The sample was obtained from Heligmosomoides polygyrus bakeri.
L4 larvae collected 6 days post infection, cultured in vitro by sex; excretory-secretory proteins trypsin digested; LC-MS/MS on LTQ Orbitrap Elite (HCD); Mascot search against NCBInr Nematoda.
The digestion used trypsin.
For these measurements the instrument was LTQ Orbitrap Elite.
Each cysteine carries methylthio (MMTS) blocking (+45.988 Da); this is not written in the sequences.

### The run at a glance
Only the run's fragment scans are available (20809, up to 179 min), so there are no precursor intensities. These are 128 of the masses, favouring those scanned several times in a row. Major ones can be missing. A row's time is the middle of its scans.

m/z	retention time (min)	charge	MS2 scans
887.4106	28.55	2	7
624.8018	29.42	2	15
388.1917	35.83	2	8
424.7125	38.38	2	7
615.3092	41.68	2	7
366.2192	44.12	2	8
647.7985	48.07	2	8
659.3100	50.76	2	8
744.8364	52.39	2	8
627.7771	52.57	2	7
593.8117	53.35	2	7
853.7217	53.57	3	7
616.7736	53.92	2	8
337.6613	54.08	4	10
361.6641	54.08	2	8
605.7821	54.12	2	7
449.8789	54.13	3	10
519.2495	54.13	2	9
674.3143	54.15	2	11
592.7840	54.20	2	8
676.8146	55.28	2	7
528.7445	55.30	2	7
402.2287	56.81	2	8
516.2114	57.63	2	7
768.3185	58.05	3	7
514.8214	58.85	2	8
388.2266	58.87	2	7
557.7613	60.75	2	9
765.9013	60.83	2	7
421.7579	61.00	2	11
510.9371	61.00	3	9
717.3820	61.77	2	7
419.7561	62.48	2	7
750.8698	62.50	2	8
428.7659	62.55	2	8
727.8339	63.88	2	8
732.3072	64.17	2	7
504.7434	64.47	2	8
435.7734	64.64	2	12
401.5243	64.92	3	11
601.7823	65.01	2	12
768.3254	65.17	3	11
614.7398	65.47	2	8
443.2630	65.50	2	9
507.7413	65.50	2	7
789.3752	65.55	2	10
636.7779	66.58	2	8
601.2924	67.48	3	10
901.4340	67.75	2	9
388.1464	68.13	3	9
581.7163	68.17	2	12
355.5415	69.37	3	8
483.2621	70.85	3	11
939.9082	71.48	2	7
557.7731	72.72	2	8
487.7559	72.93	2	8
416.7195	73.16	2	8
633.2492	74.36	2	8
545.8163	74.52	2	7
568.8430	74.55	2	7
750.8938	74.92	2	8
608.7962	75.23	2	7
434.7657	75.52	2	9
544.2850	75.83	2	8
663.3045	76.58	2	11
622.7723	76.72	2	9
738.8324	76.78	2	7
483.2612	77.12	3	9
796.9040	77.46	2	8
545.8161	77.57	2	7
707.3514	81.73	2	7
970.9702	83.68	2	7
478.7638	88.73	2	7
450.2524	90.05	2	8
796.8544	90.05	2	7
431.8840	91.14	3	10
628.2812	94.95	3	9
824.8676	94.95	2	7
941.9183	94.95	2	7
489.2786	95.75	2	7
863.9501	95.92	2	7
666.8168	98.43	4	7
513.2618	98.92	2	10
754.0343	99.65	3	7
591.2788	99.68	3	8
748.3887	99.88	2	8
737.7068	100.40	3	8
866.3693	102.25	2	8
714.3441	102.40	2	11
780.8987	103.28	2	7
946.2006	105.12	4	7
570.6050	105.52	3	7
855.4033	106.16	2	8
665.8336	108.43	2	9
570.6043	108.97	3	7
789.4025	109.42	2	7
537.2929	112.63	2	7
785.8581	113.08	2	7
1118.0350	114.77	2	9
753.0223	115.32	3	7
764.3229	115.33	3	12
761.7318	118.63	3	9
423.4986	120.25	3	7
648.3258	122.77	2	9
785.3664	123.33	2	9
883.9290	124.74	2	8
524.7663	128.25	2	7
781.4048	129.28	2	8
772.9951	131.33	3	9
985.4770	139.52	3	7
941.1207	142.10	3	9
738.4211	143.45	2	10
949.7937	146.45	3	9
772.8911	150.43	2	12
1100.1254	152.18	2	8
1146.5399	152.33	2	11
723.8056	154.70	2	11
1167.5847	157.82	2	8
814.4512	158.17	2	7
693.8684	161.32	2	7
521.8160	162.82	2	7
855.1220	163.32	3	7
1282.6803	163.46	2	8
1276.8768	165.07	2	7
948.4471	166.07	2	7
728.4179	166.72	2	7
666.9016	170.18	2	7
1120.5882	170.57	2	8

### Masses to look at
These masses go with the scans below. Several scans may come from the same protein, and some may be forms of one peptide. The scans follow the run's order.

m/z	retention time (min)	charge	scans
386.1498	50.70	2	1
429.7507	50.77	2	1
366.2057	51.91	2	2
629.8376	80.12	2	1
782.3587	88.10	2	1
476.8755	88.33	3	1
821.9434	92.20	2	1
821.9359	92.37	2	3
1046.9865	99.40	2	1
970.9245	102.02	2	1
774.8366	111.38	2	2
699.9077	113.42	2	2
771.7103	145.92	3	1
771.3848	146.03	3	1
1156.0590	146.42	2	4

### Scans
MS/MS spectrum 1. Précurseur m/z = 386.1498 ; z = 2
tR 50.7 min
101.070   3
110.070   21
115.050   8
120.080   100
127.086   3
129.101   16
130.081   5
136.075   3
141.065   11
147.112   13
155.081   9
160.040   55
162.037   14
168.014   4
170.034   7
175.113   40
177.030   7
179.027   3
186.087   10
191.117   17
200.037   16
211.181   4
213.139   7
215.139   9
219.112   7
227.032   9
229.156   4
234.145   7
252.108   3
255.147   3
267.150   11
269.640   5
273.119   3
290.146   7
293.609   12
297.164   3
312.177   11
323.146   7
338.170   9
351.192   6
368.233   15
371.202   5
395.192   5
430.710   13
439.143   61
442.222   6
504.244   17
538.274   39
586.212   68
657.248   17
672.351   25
Proposed peptide: GGAFCDR (very likely, 90%)
Protein: a variant or close relative of Zinc metalloproteinase (HPBE_LOCUS23140, A0A183GKC3)
Fragment annotation: 115.050 b2+; 120.080 F immonium; 186.087 b3+; 273.119 y2-NH3+; 290.146 y2+; 293.609 y4++; 439.143 y3+; 586.212 y4+; 657.248 y5+

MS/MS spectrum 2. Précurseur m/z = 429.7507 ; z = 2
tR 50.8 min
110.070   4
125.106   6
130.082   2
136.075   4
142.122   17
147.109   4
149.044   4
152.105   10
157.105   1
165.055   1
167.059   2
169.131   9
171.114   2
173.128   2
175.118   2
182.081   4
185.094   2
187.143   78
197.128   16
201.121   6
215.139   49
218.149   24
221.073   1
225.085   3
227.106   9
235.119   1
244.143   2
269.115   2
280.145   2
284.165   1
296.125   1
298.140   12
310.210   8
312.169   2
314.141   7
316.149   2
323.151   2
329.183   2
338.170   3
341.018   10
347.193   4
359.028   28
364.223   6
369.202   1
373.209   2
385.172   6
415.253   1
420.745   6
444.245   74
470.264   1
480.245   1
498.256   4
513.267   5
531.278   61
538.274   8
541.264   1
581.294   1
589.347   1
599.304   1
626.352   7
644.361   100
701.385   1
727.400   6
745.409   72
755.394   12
Proposed peptide: LTLSPEAK (near certain, 99%)
Protein: Zinc metalloproteinase (HPBE_LOCUS23140, A0A183GKC3)
Fragment annotation: 187.143 a2+; 197.128 b2-H2O+; 201.121 y2-NH3+; 215.139 b2+; 218.149 y2+; 298.140 internal PEA; 310.210 b3-H2O+; 329.183 y3-H2O+; 347.193 y3+; 373.209 y7++; 385.172 internal SPEA; 415.253 b4+; 420.745 precursor-H2O++; 444.245 y4+; 513.267 y5-H2O+; 531.278 y5+; 626.352 y6-H2O+; 644.361 y6+; 727.400 y7-H2O+; 745.409 y7+

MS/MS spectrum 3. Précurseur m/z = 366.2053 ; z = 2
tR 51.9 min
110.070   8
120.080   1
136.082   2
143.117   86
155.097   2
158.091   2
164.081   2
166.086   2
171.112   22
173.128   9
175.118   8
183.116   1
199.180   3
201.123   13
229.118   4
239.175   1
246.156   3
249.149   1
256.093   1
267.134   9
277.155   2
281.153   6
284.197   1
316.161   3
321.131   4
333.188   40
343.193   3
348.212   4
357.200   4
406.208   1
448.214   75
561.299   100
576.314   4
Proposed peptide: GLLDSAR (near certain, 99%)
Protein: a variant or close relative of Zinc metalloproteinase (HPBE_LOCUS23140, A0A183GKC3)
Fragment annotation: 143.117 a2+; 158.091 y1-NH3+; 171.112 b2+; 175.118 y1+; 201.123 internal LD-CO; 229.118 internal LD; 246.156 y2+; 281.153 y5++; 284.197 b3+; 316.161 y3-NH3+; 333.188 y3+; 357.200 precursor-H2O++; 448.214 y4+; 561.299 y5+

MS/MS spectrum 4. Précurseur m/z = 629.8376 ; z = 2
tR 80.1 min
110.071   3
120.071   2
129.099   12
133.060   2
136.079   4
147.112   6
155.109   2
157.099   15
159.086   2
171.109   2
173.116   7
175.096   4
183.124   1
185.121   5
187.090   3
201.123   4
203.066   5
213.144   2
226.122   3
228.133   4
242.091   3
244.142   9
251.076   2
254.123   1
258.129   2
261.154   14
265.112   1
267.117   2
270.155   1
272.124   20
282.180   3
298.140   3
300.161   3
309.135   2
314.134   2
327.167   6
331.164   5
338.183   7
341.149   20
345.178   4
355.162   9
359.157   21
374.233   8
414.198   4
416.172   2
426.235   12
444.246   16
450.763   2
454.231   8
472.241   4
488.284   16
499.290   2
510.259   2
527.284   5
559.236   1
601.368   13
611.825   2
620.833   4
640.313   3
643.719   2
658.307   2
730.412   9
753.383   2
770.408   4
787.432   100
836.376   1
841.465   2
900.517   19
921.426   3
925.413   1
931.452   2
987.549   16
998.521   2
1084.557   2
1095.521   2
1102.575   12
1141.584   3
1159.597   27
Proposed peptide: VGDSIGEINLNK (near certain, 99%)
Protein: a variant or close relative of Zinc metalloproteinase (HPBE_LOCUS23140, A0A183GKC3)
Fragment annotation: 147.112 y1+; 157.099 b2+; 201.123 internal SI; 203.066 internal DS; 228.133 internal IN; 261.154 y2+; 272.124 b3+; 331.164 a4+; 341.149 b4-H2O+; 359.157 b4+; 414.198 internal GEIN; 444.246 a5+; 450.763 y8++; 454.231 b5-H2O+; 472.241 b5+; 488.284 y4+; 601.368 y5+; 620.833 precursor-H2O++; 658.307 b7+; 730.412 y6+; 753.383 b8-H2O+; 770.408 y7-NH3+; 787.432 y7+; 900.517 y8+; 987.549 y9+; 998.521 b10+; 1084.557 y10-H2O+; 1102.575 y10+; 1141.584 y11-H2O+; 1159.597 y11+

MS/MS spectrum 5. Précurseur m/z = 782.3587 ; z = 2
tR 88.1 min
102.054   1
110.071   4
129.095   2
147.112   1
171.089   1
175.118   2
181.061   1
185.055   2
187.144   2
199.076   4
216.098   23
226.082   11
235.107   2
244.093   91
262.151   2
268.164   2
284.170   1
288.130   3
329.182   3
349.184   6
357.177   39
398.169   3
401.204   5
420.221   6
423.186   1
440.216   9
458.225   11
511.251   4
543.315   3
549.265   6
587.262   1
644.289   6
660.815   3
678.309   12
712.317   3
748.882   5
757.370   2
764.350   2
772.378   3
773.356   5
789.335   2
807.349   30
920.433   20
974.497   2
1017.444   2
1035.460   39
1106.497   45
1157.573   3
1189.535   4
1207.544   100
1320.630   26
Proposed peptide: NEITADIEEEASSR (near certain, 99%)
Protein: Zinc metalloproteinase (HPBE_LOCUS23140, A0A183GKC3)
Fragment annotation: 102.054 E immonium; 175.118 y1+; 216.098 a2+; 226.082 b2-H2O+; 244.093 b2+; 262.151 y2+; 329.182 a3+; 349.184 y3+; 357.177 b3+; 401.204 internal ITAD; 420.221 y4+; 440.216 b4-H2O+; 458.225 b4+; 511.251 b5-H2O+; 549.265 y5+; 644.289 b6+; 660.815 y12++; 678.309 y6+; 757.370 b7+; 773.356 precursor-H2O++; 789.335 y7-H2O+; 807.349 y7+; 920.433 y8+; 1017.444 y9-H2O+; 1035.460 y9+; 1106.497 y10+; 1189.535 y11-H2O+; 1207.544 y11+; 1320.630 y12+

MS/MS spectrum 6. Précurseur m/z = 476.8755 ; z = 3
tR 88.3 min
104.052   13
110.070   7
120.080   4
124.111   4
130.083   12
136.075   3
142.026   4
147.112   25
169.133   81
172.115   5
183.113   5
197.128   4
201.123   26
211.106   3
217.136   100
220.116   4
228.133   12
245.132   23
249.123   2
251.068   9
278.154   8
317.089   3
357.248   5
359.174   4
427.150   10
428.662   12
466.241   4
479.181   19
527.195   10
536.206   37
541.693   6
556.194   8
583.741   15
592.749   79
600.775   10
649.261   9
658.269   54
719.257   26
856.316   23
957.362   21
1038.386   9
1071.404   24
Proposed peptide: LMLNTHYECMK (near certain, 99%)
Protein: a variant or close relative of Zinc metalloproteinase (HPBE_LOCUS23140, A0A183GKC3)
Fragment annotation: 104.052 M immonium; 110.070 H immonium; 136.075 Y immonium; 147.112 y1+; 217.136 a2+; 228.133 internal LN; 245.132 b2+; 278.154 y2+; 359.174 internal MLN; 427.150 y3+; 428.662 y6++; 466.241 internal LNTH; 479.181 y7++; 536.206 y8++; 556.194 y4+; 583.741 y9-H2O++; 592.749 y9++; 649.261 y10-H2O++; 658.269 y10++; 719.257 y5+; 856.316 y6+; 957.362 y7+; 1071.404 y8+

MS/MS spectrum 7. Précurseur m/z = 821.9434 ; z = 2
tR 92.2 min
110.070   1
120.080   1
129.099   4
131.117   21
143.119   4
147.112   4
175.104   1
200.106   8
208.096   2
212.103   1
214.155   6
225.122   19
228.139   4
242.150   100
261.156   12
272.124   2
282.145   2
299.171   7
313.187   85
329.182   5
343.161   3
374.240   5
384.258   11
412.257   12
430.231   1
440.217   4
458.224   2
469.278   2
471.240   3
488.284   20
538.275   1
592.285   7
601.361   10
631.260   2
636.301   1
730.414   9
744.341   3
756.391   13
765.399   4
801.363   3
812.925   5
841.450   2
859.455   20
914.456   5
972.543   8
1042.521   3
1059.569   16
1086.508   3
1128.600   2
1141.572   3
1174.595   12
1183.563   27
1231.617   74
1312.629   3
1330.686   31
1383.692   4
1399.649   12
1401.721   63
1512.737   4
Proposed peptide: IQAVGDSIEEINLNK (very likely, 90%)
Protein: Zinc metalloproteinase (HPBE_LOCUS23140, A0A183GKC3)
Fragment annotation: 147.112 y1+; 214.155 a2+; 225.122 b2-NH3+; 242.150 b2+; 261.156 y2+; 272.124 internal VGD; 299.171 internal QAV; 313.187 b3+; 343.161 internal AVGD; 374.240 y3+; 384.258 a4+; 412.257 b4+; 430.231 y7++; 469.278 b5+; 488.284 y4+; 601.361 y5+; 730.414 y6+; 756.391 y14-H2O++; 765.399 y14++; 812.925 precursor-H2O++; 841.450 y7-H2O+; 859.455 y7+; 972.543 y8+; 1059.569 y9+; 1174.595 y10+; 1231.617 y11+; 1330.686 y12+; 1401.721 y13+; 1512.737 y14-NH3+

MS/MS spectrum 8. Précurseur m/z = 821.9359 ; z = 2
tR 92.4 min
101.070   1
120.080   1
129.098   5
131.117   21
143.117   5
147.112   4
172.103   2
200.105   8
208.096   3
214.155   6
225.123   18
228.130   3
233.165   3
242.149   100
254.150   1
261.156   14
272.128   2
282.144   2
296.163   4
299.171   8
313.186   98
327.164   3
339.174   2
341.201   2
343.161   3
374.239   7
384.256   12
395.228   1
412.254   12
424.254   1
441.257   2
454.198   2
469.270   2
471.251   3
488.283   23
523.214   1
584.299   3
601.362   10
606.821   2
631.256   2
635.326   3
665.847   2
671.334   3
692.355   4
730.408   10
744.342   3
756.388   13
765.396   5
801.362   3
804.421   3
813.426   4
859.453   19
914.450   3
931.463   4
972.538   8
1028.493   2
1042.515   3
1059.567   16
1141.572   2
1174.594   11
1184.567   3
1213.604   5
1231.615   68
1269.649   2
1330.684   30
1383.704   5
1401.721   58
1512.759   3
Same precursor as scan 7 and at about the same time. The peaks in common include scan 7's y7+, y8+, y9+, y10+, y11+, y12+, y13+ and y14++.
Proposed peptide: IQAVGDSIEEINLNK (near certain, 99%)
Protein: Zinc metalloproteinase (HPBE_LOCUS23140, A0A183GKC3)
Fragment annotation: 101.070 Q immonium; 147.112 y1+; 200.105 internal QA; 214.155 a2+; 225.123 b2-NH3+; 242.149 b2+; 261.156 y2+; 296.163 b3-NH3+; 299.171 internal QAV; 313.186 b3+; 343.161 internal AVGD; 374.239 y3+; 395.228 b4-NH3+; 412.254 b4+; 469.270 b5+; 471.251 y4-NH3+; 488.283 y4+; 584.299 b6+; 601.362 y5+; 665.847 y12++; 671.334 b7+; 692.355 y13-H2O++; 730.408 y6+; 756.388 y14-H2O++; 765.396 y14++; 813.426 precursor-NH3++; 859.453 y7+; 972.538 y8+; 1042.515 b10+; 1059.567 y9+; 1174.594 y10+; 1213.604 y11-H2O+; 1231.615 y11+; 1330.684 y12+; 1383.704 y13-H2O+; 1401.721 y13+; 1512.759 y14-NH3+

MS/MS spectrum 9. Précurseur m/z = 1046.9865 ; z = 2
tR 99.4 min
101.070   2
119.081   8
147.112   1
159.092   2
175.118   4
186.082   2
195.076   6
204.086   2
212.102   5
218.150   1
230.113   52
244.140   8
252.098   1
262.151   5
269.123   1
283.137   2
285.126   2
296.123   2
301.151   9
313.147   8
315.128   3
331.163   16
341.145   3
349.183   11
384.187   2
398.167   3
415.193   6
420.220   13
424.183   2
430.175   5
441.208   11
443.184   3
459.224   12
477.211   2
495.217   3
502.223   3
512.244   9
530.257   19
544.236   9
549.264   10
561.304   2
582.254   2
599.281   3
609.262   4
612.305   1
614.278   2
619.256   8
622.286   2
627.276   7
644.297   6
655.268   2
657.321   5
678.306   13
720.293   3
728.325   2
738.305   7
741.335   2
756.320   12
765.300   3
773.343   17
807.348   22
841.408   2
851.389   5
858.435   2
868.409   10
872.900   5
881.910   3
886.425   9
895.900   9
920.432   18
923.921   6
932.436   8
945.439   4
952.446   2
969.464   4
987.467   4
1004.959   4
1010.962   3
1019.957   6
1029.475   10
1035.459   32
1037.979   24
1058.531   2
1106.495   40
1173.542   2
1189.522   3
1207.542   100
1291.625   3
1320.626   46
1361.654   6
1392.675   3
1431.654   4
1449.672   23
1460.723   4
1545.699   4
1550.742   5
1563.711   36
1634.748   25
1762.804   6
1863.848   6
Relative to scan 5, this peptide measures about 529.26 Da heavier. The peaks in common include that scan's y5+, y6+, y7+, y8+, y9+, y10+, y11+ and y12+. Moved by the same mass: that scan's b2+ to 773.343 (b7+ here), b3+ to 886.425 (b8+ here), b4+ to 987.467 (b9+ here), b6+ to 1173.542 (b11+ here).
Proposed peptide: TQTQANEITADIEEEASSR (near certain, 99%)
Protein: Zinc metalloproteinase (HPBE_LOCUS23140, A0A183GKC3)
Fragment annotation: 101.070 Q immonium; 175.118 y1+; 212.102 b2-H2O+; 230.113 b2+; 244.140 y2-H2O+; 262.151 y2+; 301.151 internal TQA; 313.147 b3-H2O+; 315.128 internal ANE; 331.163 b3+; 349.183 y3+; 415.193 internal TQAN; 420.220 y4+; 441.208 b4-H2O+; 459.224 b4+; 512.244 b5-H2O+; 530.257 b5+; 549.264 y5+; 627.276 b6-NH3+; 644.297 b6+; 678.306 y6+; 756.320 b7-NH3+; 773.343 b7+; 807.348 y7+; 858.435 a8+; 868.409 b8-H2O+; 872.900 y16-H2O++; 881.910 y16++; 886.425 b8+; 920.432 y8+; 923.921 y17-NH3++; 932.436 y17++; 969.464 b9-H2O+; 987.467 b9+; 1035.459 y9+; 1037.979 precursor-H2O++; 1106.495 y10+; 1173.542 b11+; 1189.522 y11-H2O+; 1207.542 y11+; 1320.626 y12+; 1431.654 y13-H2O+; 1449.672 y13+; 1545.699 y14-H2O+; 1563.711 y14+; 1634.748 y15+; 1762.804 y16+; 1863.848 y17+

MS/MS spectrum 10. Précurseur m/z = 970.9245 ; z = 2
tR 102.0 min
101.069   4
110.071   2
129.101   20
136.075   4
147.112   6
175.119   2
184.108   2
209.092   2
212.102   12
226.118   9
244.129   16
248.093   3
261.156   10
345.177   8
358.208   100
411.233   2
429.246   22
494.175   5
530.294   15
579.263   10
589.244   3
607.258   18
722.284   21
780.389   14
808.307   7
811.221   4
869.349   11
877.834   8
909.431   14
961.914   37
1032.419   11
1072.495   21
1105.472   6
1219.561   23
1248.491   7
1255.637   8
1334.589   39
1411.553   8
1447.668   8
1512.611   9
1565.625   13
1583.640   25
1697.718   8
Proposed peptide: KDTCIDFYESYTAPNK (near certain, 99%)
Protein: Zinc metalloproteinase (HPBE_LOCUS23140, A0A183GKC3)
Fragment annotation: 129.101 y1-H2O+; 136.075 Y immonium; 147.112 y1+; 184.108 internal PN-CO; 212.102 internal PN; 226.118 b2-H2O+; 244.129 b2+; 261.156 y2+; 345.177 b3+; 358.208 y3+; 411.233 y4-H2O+; 429.246 y4+; 494.175 b4+; 530.294 y5+; 579.263 a5+; 589.244 b5-H2O+; 607.258 b5+; 722.284 b6+; 780.389 y7+; 869.349 b7+; 909.431 y8+; 961.914 precursor-H2O++; 1032.419 b8+; 1072.495 y9+; 1219.561 y10+; 1248.491 b10+; 1334.589 y11+; 1411.553 b11+; 1447.668 y12+; 1512.611 b12+; 1565.625 b13-H2O+; 1583.640 b13+; 1697.718 y14+

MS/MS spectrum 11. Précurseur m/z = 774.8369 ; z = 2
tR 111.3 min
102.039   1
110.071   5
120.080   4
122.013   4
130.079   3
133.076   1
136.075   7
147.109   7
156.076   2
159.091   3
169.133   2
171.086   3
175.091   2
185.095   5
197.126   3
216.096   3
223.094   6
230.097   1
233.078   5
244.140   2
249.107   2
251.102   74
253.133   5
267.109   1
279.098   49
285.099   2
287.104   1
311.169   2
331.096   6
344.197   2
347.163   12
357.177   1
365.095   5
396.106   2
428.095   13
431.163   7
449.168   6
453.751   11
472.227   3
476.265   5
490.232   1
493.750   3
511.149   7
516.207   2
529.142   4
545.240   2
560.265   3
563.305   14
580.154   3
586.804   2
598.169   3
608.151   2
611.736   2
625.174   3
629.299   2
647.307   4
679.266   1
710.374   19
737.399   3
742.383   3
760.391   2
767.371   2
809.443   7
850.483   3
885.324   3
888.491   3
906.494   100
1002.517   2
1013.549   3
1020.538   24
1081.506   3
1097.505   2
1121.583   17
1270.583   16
Proposed peptide: DYCTNPVFSESLK (near certain, 99%)
Protein: a variant or close relative of Zinc metalloproteinase (HPBE_LOCUS23140, A0A183GKC3)
Fragment annotation: 120.080 F immonium; 136.075 Y immonium; 216.096 internal TN; 251.102 a2+; 279.098 b2+; 311.169 internal NPV; 344.197 internal PVF; 365.095 internal CTN; 428.095 b3+; 453.751 y8++; 529.142 b4+; 563.305 y5+; 625.174 b5-H2O+; 647.307 internal PVFSES; 710.374 y6+; 809.443 y7+; 888.491 y8-H2O+; 906.494 y8+; 1020.538 y9+; 1121.583 y10+; 1270.583 y11+

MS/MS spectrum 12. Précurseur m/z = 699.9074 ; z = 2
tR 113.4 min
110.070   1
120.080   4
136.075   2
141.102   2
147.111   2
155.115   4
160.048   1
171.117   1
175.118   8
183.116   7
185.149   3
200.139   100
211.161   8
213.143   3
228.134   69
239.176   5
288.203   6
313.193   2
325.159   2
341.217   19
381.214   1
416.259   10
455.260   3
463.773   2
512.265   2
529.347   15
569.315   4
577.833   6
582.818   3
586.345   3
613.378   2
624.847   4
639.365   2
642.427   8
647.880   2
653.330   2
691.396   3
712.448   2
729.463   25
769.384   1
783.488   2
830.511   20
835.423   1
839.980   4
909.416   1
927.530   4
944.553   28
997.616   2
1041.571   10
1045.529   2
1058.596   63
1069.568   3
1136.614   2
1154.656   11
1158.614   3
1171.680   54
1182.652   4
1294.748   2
Proposed peptide: NILNNTSILQIR (near certain, 99%)
Protein: a variant or close relative of Zinc metalloproteinase (HPBE_LOCUS23140, A0A183GKC3)
Fragment annotation: 175.118 y1+; 200.139 a2+; 228.134 b2+; 288.203 y2+; 341.217 b3+; 416.259 y3+; 455.260 b4+; 463.773 y8-H2O++; 529.347 y4+; 577.833 y10-NH3++; 586.345 y10++; 642.427 y5+; 653.330 b6-NH3+; 691.396 precursor-NH3++; 729.463 y6+; 830.511 y7+; 927.530 y8-NH3+; 944.553 y8+; 1041.571 y9-NH3+; 1058.596 y9+; 1154.656 y10-NH3+; 1171.680 y10+

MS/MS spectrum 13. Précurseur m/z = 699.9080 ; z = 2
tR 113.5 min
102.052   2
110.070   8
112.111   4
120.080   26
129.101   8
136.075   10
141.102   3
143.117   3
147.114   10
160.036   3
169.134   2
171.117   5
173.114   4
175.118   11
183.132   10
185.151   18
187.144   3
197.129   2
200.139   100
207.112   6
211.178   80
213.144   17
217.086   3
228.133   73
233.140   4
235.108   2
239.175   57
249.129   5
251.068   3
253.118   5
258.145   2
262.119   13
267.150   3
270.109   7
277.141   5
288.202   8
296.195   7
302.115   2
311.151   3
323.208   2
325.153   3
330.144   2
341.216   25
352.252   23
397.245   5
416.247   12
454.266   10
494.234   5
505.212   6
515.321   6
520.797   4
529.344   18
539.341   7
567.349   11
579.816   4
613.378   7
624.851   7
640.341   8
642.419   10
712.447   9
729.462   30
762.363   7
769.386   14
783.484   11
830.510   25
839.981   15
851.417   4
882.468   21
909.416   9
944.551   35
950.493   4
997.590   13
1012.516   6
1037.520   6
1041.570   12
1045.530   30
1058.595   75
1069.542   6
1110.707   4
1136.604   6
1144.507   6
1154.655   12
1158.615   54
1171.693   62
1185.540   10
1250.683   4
The same precursor as scan 12 and at about the same time. Recurring here: scan 12's y2+, y4+, y5+, y6+, y7+, y8+, y9+ and y10+.
Proposed peptide: NILNNTSILQIR (near certain, 99%)
Protein: a variant or close relative of Zinc metalloproteinase (HPBE_LOCUS23140, A0A183GKC3)
Fragment annotation: 175.118 y1+; 200.139 a2+; 228.133 b2+; 288.202 y2+; 323.208 b3-H2O+; 341.216 b3+; 520.797 y9-H2O++; 529.344 y4+; 642.419 y5+; 712.447 y6-NH3+; 729.462 y6+; 830.510 y7+; 944.551 y8+; 1041.570 y9-NH3+; 1058.595 y9+; 1154.655 y10-NH3+; 1171.693 y10+

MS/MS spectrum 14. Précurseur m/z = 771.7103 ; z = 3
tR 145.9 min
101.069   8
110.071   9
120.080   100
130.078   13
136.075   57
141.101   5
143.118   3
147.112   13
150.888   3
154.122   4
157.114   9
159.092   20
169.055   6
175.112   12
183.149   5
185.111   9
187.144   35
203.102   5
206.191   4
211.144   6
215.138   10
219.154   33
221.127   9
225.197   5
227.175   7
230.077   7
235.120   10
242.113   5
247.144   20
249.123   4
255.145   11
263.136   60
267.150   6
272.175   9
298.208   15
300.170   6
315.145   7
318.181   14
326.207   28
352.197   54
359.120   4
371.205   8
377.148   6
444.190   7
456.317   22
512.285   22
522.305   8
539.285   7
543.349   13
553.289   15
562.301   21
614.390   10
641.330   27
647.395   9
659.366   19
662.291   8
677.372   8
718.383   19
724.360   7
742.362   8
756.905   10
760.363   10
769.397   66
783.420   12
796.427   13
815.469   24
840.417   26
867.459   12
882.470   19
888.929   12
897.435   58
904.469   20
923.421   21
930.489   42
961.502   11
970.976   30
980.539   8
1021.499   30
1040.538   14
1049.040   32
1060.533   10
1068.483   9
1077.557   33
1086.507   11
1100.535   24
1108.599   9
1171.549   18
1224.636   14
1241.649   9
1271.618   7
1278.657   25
Proposed peptide: TTWQSGVYYFFDSNASPLVK as its M+3 isotope (near certain, 99%)
Protein: Zinc metalloproteinase (HPBE_LOCUS23140, A0A183GKC3)
Fragment annotation: 120.080 F immonium; 136.075 Y immonium; 147.112 y1+; 159.092 W immonium; 203.102 b2+; 272.175 y5++; 456.317 y4+; 539.285 y10++; 543.349 y5+; 614.390 y6+; 742.362 b7-H2O+; 760.363 b7+; 815.469 y8+; 888.929 y16-NH3++; 897.435 y16++; 923.421 b8+; 930.489 y9+; 1060.533 y10-NH3+; 1068.483 b9-H2O+; 1077.557 y10+; 1086.507 b9+; 1224.636 y11+

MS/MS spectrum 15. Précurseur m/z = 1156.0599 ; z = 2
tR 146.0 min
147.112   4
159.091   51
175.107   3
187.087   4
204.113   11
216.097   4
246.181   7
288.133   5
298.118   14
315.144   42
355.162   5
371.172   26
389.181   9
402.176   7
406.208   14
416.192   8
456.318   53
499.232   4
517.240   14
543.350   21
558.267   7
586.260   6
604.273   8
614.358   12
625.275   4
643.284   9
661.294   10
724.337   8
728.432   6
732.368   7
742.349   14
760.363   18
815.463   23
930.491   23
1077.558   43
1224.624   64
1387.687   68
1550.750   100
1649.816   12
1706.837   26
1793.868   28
Proposed peptide: TTWQSGVYYFFDSNASPLVK as its M+1 isotope (near certain, 99%)
Protein: Zinc metalloproteinase (HPBE_LOCUS23140, A0A183GKC3)
Fragment annotation: 147.112 y1+; 159.091 W immonium; 175.107 a2+; 216.097 internal QS; 246.181 y2+; 288.133 internal TW; 315.144 internal WQ; 371.172 b3-H2O+; 389.181 b3+; 402.176 internal WQS; 416.192 internal TWQ; 456.318 y4+; 499.232 b4-H2O+; 517.240 b4+; 543.350 y5+; 586.260 b5-H2O+; 604.273 b5+; 643.284 b6-H2O+; 661.294 b6+; 728.432 y7+; 732.368 a7+; 742.349 b7-H2O+; 760.363 b7+; 815.463 y8+; 930.491 y9+; 1077.558 y10+; 1224.624 y11+; 1387.687 y12+; 1550.750 y13+; 1649.816 y14+; 1706.837 y15+; 1793.868 y16+

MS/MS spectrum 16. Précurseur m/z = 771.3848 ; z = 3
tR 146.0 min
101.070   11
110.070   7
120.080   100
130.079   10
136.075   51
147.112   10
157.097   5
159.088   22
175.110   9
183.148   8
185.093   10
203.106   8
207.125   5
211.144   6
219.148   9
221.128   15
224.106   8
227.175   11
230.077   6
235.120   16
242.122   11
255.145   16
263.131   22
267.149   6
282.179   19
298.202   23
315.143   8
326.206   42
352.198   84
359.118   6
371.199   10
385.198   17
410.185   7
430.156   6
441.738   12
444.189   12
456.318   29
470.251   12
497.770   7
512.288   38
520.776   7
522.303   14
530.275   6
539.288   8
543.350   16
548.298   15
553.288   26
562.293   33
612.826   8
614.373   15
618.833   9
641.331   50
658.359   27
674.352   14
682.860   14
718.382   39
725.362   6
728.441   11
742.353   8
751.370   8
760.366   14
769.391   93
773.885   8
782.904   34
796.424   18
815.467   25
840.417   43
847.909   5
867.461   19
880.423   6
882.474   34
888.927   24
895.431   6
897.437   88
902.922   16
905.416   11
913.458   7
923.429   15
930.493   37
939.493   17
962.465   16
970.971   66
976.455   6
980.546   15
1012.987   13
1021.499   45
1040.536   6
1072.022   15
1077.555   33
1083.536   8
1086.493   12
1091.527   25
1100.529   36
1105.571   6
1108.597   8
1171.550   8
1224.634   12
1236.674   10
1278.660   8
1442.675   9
Proposed peptide: TTWQSGVYYFFDSNASPLVK as its M+2 isotope (very likely, 90%)
Protein: Zinc metalloproteinase (HPBE_LOCUS23140, A0A183GKC3)
Fragment annotation: 101.070 Q immonium; 120.080 F immonium; 136.075 Y immonium; 147.112 y1+; 175.110 a2+; 185.093 b2-H2O+; 203.106 b2+; 456.318 y4+; 530.275 y10-H2O++; 539.288 y10++; 543.350 y5+; 612.826 y11++; 728.441 y7+; 742.353 b7-H2O+; 760.366 b7+; 815.467 y8+; 888.927 y16-NH3++; 895.431 a8+; 897.437 y16++; 905.416 b8-H2O+; 913.458 y9-NH3+; 923.429 b8+; 930.493 y9+; 1077.555 y10+; 1086.493 b9+; 1224.634 y11+

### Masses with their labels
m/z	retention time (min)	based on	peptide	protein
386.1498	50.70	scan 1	GGAFCDR	a variant or close relative of Zinc metalloproteinase (A0A183GKC3)
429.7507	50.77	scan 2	LTLSPEAK	Zinc metalloproteinase (A0A183GKC3)
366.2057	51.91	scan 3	GLLDSAR	a variant or close relative of Zinc metalloproteinase (A0A183GKC3)
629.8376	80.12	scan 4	VGDSIGEINLNK	a variant or close relative of Zinc metalloproteinase (A0A183GKC3)
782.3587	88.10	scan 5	NEITADIEEEASSR	Zinc metalloproteinase (A0A183GKC3)
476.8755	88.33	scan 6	LMLNTHYECMK	a variant or close relative of Zinc metalloproteinase (A0A183GKC3)
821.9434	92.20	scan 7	IQAVGDSIEEINLNK	Zinc metalloproteinase (A0A183GKC3)
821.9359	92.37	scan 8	IQAVGDSIEEINLNK	Zinc metalloproteinase (A0A183GKC3)
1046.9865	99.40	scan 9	TQTQANEITADIEEEASSR	Zinc metalloproteinase (A0A183GKC3)
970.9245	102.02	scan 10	KDTCIDFYESYTAPNK	Zinc metalloproteinase (A0A183GKC3)
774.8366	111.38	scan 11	DYCTNPVFSESLK	a variant or close relative of Zinc metalloproteinase (A0A183GKC3)
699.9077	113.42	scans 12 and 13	NILNNTSILQIR	a variant or close relative of Zinc metalloproteinase (A0A183GKC3)
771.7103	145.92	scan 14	TTWQSGVYYFFDSNASPLVK as its M+3 isotope	Zinc metalloproteinase (A0A183GKC3)
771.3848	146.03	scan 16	TTWQSGVYYFFDSNASPLVK as its M+2 isotope	Zinc metalloproteinase (A0A183GKC3)
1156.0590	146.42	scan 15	TTWQSGVYYFFDSNASPLVK as its M+1 isotope	Zinc metalloproteinase (A0A183GKC3)

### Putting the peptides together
- Scans 1, 2, 3, 4, 5, 6, 7, 8, 9, 10, 11, 12, 13, 14, 15 and 16: 12 peptides of Zinc metalloproteinase (HPBE_LOCUS23140, A0A183GKC3) or of its close relatives.